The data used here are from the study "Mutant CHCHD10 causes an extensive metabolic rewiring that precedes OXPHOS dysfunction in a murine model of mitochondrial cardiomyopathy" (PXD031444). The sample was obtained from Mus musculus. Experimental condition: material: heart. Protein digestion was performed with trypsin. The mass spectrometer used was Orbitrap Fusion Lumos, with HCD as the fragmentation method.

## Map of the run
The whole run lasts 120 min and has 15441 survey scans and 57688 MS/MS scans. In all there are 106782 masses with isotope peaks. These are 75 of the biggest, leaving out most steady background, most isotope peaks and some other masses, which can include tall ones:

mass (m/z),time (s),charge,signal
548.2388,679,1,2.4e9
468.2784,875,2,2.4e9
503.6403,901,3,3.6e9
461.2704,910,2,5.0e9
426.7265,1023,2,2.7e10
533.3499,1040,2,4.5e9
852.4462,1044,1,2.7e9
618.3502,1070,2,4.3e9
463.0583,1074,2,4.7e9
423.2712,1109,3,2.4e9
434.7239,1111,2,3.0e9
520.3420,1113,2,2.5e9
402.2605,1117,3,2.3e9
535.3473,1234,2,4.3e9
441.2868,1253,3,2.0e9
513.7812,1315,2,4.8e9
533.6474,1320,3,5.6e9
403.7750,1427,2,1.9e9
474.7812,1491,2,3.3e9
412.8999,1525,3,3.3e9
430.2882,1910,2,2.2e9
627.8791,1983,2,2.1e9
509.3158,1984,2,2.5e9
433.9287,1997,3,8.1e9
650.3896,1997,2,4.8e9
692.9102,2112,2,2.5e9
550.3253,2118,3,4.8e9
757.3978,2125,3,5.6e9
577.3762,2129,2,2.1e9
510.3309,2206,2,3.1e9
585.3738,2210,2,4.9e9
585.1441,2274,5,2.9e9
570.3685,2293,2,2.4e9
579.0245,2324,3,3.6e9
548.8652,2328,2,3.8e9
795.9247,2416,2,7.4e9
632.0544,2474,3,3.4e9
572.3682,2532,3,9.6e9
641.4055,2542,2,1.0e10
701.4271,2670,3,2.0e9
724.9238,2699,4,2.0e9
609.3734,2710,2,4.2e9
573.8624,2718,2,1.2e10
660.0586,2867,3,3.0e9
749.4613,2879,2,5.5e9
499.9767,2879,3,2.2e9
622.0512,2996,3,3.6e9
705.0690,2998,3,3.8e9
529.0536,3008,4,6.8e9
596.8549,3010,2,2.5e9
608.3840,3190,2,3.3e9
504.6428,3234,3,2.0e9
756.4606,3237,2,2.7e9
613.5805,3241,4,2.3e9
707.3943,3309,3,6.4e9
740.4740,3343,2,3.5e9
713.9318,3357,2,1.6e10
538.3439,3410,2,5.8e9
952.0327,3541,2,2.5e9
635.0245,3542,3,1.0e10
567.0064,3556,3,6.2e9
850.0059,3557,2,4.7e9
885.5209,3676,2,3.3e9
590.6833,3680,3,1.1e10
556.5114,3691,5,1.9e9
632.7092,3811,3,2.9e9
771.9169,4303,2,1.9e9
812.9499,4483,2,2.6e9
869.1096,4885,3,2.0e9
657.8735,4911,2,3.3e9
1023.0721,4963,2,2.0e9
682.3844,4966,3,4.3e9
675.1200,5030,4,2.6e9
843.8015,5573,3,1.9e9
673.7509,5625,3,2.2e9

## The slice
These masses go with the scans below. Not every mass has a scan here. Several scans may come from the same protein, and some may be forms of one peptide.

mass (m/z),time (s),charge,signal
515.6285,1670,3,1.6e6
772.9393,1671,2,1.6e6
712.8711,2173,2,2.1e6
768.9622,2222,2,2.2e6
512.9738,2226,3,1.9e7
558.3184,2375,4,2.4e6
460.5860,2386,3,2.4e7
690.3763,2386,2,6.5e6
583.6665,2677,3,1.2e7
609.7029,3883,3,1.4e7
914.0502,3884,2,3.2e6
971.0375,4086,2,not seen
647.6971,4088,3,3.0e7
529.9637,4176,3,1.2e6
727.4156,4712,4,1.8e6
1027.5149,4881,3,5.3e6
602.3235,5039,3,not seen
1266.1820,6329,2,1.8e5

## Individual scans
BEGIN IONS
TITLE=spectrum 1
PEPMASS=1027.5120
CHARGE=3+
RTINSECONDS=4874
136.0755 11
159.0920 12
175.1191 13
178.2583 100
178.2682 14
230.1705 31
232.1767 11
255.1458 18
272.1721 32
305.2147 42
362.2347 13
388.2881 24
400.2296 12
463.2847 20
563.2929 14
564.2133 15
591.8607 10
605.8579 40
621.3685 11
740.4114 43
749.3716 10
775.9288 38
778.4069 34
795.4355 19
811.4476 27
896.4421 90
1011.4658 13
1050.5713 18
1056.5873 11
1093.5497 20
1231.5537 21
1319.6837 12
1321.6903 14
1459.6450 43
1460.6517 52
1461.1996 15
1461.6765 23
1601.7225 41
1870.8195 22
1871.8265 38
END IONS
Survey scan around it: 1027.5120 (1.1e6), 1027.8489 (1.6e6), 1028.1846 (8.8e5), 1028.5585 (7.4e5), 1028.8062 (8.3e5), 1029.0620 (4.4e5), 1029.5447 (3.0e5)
Fragment assignments: 136.0755 (imm(Y)), 159.0920 (imm(W)), 175.1191 (y1), 255.1458 (y2-NH3), 272.1721 (y2), 305.2147 (whole tag), 362.2347 (b1), 400.2296 (y3), 463.2847 (b2), 563.2929 (y4), 564.2133 (internal-PMGYD), 605.8579 (b5++), 621.3685 (a3), 740.4114 (b8++), 749.3716 (y5), 775.9288 (b9++), 778.4069 (b4), 811.4476 (b10++), 896.4421 (y6), 1011.4658 (y7), 1231.5537 (y9), 1459.6450 (y11), 1460.6517 (y11 M+1), 1601.7225 (y13), 1870.8195 (y16), 1871.8265 (y16 M+1)
Proposed sequence: [+304.2071]-GTWEK[+304.2071]PGDAAPMGYDFWYQPR
P(correct): 99%

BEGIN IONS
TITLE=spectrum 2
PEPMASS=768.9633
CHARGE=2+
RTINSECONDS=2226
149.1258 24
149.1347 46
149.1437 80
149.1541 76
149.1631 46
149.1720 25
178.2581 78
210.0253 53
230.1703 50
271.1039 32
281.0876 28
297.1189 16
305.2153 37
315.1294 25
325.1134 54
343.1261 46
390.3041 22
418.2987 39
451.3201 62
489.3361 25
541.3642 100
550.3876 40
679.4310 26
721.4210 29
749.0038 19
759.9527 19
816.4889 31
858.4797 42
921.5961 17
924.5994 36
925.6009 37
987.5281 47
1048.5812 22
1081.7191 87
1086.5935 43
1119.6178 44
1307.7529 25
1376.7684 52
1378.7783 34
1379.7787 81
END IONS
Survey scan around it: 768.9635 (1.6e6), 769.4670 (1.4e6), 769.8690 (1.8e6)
Fragment assignments: 305.2153 (whole tag), 390.3041 (a1), 418.2987 (b1), 451.3201 (y1), 489.3361 (b2), 550.3876 (y2), 679.4310 (y3), 721.4210 (b4), 759.9527 (prec-H2O++), 816.4889 (y4), 858.4797 (b5), 987.5281 (b6), 1048.5812 (y6), 1086.5935 (b7), 1119.6178 (y7)
Proposed sequence: [+304.2071]-IATMHEVK[+304.2071]
P(correct): 90%

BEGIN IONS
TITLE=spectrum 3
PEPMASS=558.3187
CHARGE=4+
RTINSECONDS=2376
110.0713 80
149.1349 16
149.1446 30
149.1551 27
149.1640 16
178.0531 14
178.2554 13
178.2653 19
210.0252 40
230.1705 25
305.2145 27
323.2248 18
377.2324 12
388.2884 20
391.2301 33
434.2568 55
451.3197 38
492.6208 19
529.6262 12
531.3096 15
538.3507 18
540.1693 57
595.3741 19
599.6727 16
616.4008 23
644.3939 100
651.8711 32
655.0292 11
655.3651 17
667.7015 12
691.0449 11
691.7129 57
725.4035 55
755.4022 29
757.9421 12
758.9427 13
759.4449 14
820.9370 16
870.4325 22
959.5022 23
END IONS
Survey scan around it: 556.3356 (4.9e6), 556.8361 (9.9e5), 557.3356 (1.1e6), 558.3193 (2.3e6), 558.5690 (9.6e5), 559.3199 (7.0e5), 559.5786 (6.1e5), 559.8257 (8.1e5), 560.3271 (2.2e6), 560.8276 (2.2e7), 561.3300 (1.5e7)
Fragment assignments: 110.0713 (imm(H)), 305.2145 (whole tag), 391.2301 (b4++), 434.2568 (b1), 451.3197 (y1), 492.6208 (b7+++), 529.6262 (y8+++), 531.3096 (b2), 538.3507 (y2), 595.3741 (y3), 599.6727 (y10+++), 616.4008 (a3), 644.3939 (b3), 651.8711 (y6++), 725.4035 (y7++), 755.4022 (y4), 870.4325 (y5)
Proposed sequence: [+304.2071]-EPLHFK[+304.2071]DC[+57.0215]GSK[+304.2071]
P(correct): 99%

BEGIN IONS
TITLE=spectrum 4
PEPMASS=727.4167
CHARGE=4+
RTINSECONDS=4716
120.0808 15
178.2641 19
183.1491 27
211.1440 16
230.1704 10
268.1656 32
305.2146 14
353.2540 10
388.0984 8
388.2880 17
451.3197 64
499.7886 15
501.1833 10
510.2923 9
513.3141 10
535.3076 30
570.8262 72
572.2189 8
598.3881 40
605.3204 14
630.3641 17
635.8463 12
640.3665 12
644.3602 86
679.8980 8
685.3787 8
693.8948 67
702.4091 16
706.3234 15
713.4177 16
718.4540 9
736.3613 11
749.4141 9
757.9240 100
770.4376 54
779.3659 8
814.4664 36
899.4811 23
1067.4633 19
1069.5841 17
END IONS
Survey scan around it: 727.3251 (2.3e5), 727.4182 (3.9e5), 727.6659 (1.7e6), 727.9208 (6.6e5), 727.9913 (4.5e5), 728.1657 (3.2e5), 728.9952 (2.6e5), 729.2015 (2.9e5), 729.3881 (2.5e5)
Fragment assignments: 120.0808 (imm(F)), 183.1491 (internal-IP-CO), 211.1440 (internal-IP), 268.1656 (internal-PIG), 305.2146 (whole tag), 451.3197 (y1), 499.7886 (b6++), 510.2923 (internal-PIGLE), 535.3076 (b7++), 570.8262 (b8++), 598.3881 (y2), 635.8463 (b9-NH3++), 640.3665 (y9++), 644.3602 (b9++), 685.3787 (b10-NH3++), 693.8948 (b10++), 713.4177 (y3), 749.4141 (b11-NH3++), 757.9240 (b11++), 770.4376 (y4), 814.4664 (b12++), 899.4811 (y5), 1069.5841 (y7)
Proposed sequence: SK[+304.2071]LNHNAAFVQIPIGLEGDFK[+304.2071]
P(correct): 99%

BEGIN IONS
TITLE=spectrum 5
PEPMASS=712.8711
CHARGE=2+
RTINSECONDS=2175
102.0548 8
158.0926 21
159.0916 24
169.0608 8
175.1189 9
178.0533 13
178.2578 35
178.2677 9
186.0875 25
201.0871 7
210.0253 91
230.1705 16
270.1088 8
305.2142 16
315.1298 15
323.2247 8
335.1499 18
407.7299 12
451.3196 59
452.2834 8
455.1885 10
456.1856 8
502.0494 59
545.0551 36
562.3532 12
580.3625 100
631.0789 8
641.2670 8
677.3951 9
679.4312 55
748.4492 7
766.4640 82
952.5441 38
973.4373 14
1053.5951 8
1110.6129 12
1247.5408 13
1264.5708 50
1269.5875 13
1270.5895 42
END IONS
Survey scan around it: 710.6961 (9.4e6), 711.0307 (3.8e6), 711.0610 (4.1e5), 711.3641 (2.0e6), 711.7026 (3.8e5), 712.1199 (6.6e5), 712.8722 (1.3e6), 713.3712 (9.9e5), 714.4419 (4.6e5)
Fragment assignments: 102.0548 (imm(E)), 158.0926 (a2), 159.0916 (imm(W)), 169.0608 (b2-NH3), 186.0875 (b2), 201.0871 (internal-AE), 305.2142 (whole tag), 315.1298 (b3), 451.3196 (y1), 455.1885 (b5-H2O), 562.3532 (y2-H2O), 580.3625 (y2), 641.2670 (b6-H2O), 679.4312 (y3), 748.4492 (y4-H2O), 766.4640 (y4), 952.5441 (y5), 1053.5951 (y6), 1110.6129 (y7)
Proposed sequence: NAEGTWSVEK[+304.2071]
P(correct): 99%

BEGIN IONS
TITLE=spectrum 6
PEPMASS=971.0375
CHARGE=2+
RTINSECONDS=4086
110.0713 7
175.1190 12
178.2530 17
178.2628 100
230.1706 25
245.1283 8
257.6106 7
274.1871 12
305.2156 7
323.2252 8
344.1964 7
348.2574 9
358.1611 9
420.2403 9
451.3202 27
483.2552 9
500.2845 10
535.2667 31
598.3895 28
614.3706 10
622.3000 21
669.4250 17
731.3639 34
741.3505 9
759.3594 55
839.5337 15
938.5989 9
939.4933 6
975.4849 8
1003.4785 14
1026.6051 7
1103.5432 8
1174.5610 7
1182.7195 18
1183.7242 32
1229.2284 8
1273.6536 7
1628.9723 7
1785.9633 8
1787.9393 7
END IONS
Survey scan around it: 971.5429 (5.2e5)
Fragment assignments: 110.0713 (imm(H)), 245.1283 (internal-PF), 305.2156 (whole tag), 344.1964 (internal-PFV), 420.2403 (b1), 451.3202 (y1), 535.2667 (b2), 598.3895 (y2), 622.3000 (b3), 669.4250 (y3), 731.3639 (a4), 741.3505 (b4-H2O), 759.3594 (b4), 839.5337 (y5), 938.5989 (y6), 975.4849 (a6), 1003.4785 (b6), 1182.7195 (y8)
Proposed sequence: [+304.2071]-DDSHPFVGLAFK[+304.2071]
P(correct): 99%

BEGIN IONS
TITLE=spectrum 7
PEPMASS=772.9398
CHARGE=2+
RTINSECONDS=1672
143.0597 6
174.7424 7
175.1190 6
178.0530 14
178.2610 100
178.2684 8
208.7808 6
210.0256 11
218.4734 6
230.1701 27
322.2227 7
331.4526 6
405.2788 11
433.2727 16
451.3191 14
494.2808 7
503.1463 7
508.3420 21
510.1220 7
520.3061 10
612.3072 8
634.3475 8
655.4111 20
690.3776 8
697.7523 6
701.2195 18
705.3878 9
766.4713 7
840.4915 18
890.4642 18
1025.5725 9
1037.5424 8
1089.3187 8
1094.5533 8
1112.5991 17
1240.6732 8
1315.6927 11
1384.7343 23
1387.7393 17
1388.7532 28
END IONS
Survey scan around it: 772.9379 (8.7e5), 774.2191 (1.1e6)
Fragment assignments: 405.2788 (a1), 433.2727 (b1), 451.3191 (y1), 508.3420 (y2), 520.3061 (b2), 634.3475 (b4), 655.4111 (y3), 705.3878 (b5), 840.4915 (y5), 890.4642 (b7), 1025.5725 (y8), 1037.5424 (b8), 1094.5533 (b9), 1112.5991 (y9)
Proposed sequence: [+304.2071]-QSGGAGQFGK[+304.2071]
P(correct): 99%

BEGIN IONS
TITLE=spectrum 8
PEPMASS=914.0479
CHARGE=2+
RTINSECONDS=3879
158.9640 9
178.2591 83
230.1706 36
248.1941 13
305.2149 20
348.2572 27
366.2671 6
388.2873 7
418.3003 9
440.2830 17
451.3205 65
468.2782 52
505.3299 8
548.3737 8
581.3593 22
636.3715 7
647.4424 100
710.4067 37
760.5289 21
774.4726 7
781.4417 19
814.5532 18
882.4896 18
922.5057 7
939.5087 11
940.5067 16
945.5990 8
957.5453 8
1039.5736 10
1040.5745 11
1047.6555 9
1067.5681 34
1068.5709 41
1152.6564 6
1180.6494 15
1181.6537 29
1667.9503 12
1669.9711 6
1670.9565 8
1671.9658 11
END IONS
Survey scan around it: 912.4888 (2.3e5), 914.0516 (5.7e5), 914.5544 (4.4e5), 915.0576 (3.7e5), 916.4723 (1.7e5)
Fragment assignments: 305.2149 (whole tag), 440.2830 (a1), 451.3205 (y1), 468.2782 (b1), 581.3593 (b2), 647.4424 (y3), 710.4067 (b3), 760.5289 (y4), 781.4417 (b4), 882.4896 (b5), 939.5087 (b6), 945.5990 (y6), 1039.5736 (a7), 1040.5745 (a7 M+1), 1067.5681 (b7), 1068.5709 (b7 M+1), 1152.6564 (a8), 1180.6494 (b8)
Proposed sequence: [+304.2071]-YLEATGQLPVK[+304.2071]
P(correct): 99%

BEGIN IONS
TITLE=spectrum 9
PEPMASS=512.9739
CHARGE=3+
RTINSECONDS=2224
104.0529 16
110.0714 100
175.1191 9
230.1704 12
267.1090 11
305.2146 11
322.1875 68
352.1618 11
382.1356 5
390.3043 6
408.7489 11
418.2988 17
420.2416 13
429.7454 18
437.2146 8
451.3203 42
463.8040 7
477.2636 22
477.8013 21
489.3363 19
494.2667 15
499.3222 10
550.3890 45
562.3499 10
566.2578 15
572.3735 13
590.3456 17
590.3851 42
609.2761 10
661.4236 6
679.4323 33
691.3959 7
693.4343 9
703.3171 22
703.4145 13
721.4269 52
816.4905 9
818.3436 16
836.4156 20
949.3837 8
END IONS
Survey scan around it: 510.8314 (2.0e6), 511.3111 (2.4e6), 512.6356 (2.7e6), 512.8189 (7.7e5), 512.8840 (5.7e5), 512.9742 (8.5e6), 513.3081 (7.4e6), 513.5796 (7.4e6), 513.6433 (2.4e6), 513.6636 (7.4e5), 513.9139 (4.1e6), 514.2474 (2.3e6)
The same neutral mass as scan 2, in a different charge state and at about the same time. Recurring here: scan 2's b1, b2, b4, y1, y2, y3 and y4.
Fragment assignments: 104.0529 (imm(M)), 110.0714 (imm(H)), 267.1090 (internal-HE), 305.2146 (whole tag), 390.3043 (a1), 408.7489 (y4++), 418.2988 (b1), 429.7454 (b5++), 451.3203 (y1), 489.3363 (b2), 494.2667 (b6++), 550.3890 (y2), 572.3735 (b3-H2O), 590.3851 (b3), 661.4236 (y3-H2O), 679.4323 (y3), 693.4343 (a4), 703.4145 (b4-H2O), 721.4269 (b4), 816.4905 (y4)
Proposed sequence: [+304.2071]-IATMHEVK[+304.2071]
P(correct): 99%

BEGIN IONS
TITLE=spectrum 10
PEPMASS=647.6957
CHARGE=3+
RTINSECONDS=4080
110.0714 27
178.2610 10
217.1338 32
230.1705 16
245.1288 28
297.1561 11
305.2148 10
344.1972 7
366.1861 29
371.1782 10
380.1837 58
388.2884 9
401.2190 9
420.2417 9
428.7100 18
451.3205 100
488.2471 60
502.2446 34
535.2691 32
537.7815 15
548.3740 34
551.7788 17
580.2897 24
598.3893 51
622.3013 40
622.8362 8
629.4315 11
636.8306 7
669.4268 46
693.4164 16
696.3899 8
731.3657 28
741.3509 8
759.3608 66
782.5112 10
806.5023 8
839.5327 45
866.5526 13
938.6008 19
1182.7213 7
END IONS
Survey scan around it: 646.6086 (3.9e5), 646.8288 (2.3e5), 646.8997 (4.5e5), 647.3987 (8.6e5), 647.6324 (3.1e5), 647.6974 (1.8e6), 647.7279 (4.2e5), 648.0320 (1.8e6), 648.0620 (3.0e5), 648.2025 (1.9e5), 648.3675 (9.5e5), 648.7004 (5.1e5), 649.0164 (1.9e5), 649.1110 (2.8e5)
The same neutral mass as scan 6, in a different charge state and at about the same time. Shared peaks include scan 6's b3, b4, y1, y2, y3, y5, y6 and y8.
Fragment assignments: 110.0714 (imm(H)), 217.1338 (internal-PF-CO), 245.1288 (internal-PF), 305.2148 (whole tag), 344.1972 (internal-PFV), 371.1782 (b4-H2O++), 380.1837 (b4++), 401.2190 (internal-PFVG), 420.2417 (b1), 428.7100 (b5++), 451.3205 (y1), 502.2446 (b6++), 535.2691 (b2), 551.7788 (b7++), 580.2897 (b8++), 598.3893 (y2), 622.3013 (b3), 636.8306 (b9++), 669.4268 (y3), 731.3657 (a4), 741.3509 (b4-H2O), 759.3608 (b4), 782.5112 (y4), 839.5327 (y5), 938.6008 (y6), 1182.7213 (y8)
Proposed sequence: [+304.2071]-DDSHPFVGLAFK[+304.2071]
P(correct): 99%

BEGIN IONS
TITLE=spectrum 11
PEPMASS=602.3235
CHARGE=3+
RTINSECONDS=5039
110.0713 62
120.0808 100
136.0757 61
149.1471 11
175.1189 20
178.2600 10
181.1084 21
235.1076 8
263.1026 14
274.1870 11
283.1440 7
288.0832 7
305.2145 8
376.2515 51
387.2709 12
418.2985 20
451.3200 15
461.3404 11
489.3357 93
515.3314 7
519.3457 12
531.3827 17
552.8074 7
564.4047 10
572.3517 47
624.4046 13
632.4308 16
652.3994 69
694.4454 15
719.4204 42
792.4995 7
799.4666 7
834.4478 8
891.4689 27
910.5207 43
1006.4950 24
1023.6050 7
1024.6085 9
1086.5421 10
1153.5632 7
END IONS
Fragment assignments: 120.0808 (imm(F)), 136.0757 (imm(Y)), 175.1189 (y1), 235.1076 (internal-FD-CO), 263.1026 (internal-FD), 274.1870 (y2), 288.0832 (internal-DGD), 305.2145 (whole tag), 376.2515 (b1), 387.2709 (y3), 461.3404 (a2), 489.3357 (b2), 515.3314 (y4), 572.3517 (y5), 624.4046 (a3), 652.3994 (b3), 719.4204 (y6), 799.4666 (b4), 834.4478 (y7), 891.4689 (y8), 1006.4950 (y9), 1086.5421 (b7), 1153.5632 (y10)
Proposed sequence: [+304.2071]-AIYFDGDFGQIVR
P(correct): 99%

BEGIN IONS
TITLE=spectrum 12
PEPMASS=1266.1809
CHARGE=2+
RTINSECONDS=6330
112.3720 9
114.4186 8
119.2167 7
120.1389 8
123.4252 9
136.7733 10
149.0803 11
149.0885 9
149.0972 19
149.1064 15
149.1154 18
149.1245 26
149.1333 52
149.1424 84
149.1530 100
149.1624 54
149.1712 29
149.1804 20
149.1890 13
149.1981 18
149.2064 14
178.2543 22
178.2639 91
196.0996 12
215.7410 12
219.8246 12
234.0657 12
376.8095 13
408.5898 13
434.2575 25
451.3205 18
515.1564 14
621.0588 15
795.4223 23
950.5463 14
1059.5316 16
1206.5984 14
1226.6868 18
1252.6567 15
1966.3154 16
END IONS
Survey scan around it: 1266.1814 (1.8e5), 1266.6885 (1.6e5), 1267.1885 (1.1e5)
Fragment assignments: 434.2575 (b1), 451.3205 (y1), 795.4223 (b4), 1059.5316 (b6), 1206.5984 (b7), 1226.6868 (y8)
Proposed sequence: [+304.2071]-EVFDTYFVPISISYDK[+304.2071]
P(correct): 90%

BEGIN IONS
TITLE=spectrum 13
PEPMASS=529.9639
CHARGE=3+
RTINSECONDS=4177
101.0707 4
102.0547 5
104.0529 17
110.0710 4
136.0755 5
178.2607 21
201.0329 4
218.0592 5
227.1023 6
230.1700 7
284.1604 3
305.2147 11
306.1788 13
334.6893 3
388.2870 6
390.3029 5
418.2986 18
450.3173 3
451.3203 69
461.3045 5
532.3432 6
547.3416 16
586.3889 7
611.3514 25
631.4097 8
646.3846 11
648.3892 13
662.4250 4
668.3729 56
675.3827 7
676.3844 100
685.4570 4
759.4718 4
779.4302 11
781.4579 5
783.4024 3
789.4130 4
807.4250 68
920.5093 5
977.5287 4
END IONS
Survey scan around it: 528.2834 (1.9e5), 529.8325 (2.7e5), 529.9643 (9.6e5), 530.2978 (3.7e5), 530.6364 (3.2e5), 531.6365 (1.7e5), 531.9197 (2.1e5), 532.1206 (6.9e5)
Fragment assignments: 102.0547 (imm(E)), 104.0529 (imm(M)), 218.0592 (internal-GC[+57.0215]), 305.2147 (whole tag), 306.1788 (y2++), 334.6893 (y3++), 390.3029 (a1), 418.2986 (b1), 451.3203 (y1), 547.3416 (b2), 611.3514 (y2), 648.3892 (a3), 668.3729 (y3), 676.3844 (b3), 779.4302 (a4), 781.4579 (y4), 789.4130 (b4-H2O), 807.4250 (b4), 920.5093 (b5), 977.5287 (b6)
Proposed sequence: [+304.2071]-LEEMLGC[+57.0215]K[+304.2071]
P(correct): 99%

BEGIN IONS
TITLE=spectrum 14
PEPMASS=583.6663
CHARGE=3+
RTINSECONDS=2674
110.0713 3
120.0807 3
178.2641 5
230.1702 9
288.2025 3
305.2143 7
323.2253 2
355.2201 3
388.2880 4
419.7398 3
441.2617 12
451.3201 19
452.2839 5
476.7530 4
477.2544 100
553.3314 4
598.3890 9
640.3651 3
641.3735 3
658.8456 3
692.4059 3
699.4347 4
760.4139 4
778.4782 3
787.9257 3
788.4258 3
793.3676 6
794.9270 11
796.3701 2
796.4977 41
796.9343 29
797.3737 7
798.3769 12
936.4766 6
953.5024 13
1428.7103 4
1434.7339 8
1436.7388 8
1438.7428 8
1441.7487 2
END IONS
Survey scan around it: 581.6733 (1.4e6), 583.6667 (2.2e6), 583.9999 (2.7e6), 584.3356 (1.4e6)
Fragment assignments: 120.0807 (imm(F)), 305.2143 (whole tag), 355.2201 (b3++), 419.7398 (b4++), 451.3201 (y1), 452.2839 (b1), 477.2544 (b5++), 553.3314 (b2), 598.3890 (y2), 692.4059 (b3-NH3), 699.4347 (y3), 778.4782 (y4-H2O), 936.4766 (b5-NH3), 953.5024 (b5)
Proposed sequence: [+304.2071]-FTREDPTFK[+304.2071]
P(correct): 99%

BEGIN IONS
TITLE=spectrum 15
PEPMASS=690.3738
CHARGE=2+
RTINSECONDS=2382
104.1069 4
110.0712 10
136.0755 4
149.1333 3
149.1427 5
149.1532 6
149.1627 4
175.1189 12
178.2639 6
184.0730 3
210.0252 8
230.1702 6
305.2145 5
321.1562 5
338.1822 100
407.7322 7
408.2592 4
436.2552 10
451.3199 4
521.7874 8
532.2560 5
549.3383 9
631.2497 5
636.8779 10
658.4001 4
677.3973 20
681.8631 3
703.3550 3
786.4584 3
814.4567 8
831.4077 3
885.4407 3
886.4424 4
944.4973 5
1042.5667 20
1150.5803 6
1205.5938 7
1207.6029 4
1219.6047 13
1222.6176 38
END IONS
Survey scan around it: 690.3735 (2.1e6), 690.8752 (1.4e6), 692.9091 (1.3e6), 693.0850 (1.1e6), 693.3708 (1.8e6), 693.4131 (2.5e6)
Fragment assignments: 110.0712 (imm(H)), 136.0755 (imm(Y)), 175.1189 (y1), 305.2145 (whole tag), 321.1562 (y2-NH3), 338.1822 (y2), 407.7322 (b4++), 408.2592 (a1), 436.2552 (b1), 521.7874 (b6++), 549.3383 (b2), 677.3973 (b3), 681.8631 (prec-NH3++), 703.3550 (y5), 786.4584 (a4), 814.4567 (b4), 831.4077 (y6), 944.4973 (y7), 1042.5667 (b6)
Proposed sequence: [+304.2071]-MLQHIDYR
P(correct): 99%

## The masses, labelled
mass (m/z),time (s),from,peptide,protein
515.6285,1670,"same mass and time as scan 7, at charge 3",[+304.2071]-QSGGAGQFGK[+304.2071],Gfm1
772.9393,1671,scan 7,[+304.2071]-QSGGAGQFGK[+304.2071],Gfm1
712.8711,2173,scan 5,NAEGTWSVEK[+304.2071],Selenbp1
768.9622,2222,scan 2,[+304.2071]-IATMHEVK[+304.2071],Gfm1
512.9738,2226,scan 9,[+304.2071]-IATMHEVK[+304.2071],Gfm1
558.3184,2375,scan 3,[+304.2071]-EPLHFK[+304.2071]DC[+57.0215]GSK[+304.2071],Npc2
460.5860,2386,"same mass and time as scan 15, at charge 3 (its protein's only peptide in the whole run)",[+304.2071]-MLQHIDYR,Snrpb (or a close relative) (rests on one peptide)
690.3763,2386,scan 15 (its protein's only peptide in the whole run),[+304.2071]-MLQHIDYR,Snrpb (or a close relative) (rests on one peptide)
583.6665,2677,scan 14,[+304.2071]-FTREDPTFK[+304.2071],Gfm1
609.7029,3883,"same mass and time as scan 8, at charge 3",[+304.2071]-YLEATGQLPVK[+304.2071],Gfm1
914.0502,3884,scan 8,[+304.2071]-YLEATGQLPVK[+304.2071],Gfm1
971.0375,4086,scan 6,[+304.2071]-DDSHPFVGLAFK[+304.2071],Gfm1
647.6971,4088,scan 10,[+304.2071]-DDSHPFVGLAFK[+304.2071],Gfm1
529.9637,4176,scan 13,[+304.2071]-LEEMLGC[+57.0215]K[+304.2071],Gnpat
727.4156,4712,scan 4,SK[+304.2071]LNHNAAFVQIPIGLEGDFK[+304.2071],Gfm1
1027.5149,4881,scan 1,[+304.2071]-GTWEK[+304.2071]PGDAAPMGYDFWYQPR,Selenbp1
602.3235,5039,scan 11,[+304.2071]-AIYFDGDFGQIVR,Gfm1
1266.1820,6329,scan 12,[+304.2071]-EVFDTYFVPISISYDK[+304.2071],Gnpat

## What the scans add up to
- Scans 1 and 5: 2 peptides of Methanethiol oxidase (Selenbp1, P17563). These scans cover residues 175-195 and 280-289 of its 472 residues.
- Scans 2, 4, 6, 7, 8, 9, 10, 11 and 14: 7 peptides of Elongation factor G, mitochondrial (Gfm1, Q8K0D5). These scans cover residues 74-81, 193-213, 223-235, 348-359, 473-481, 542-551 and 735-745 of its 751 residues.
- Scans 12 and 13: 2 peptides of Dihydroxyacetone phosphate acyltransferase (Gnpat, P98192). These scans cover residues 270-285 and 660-667 of its 678 residues.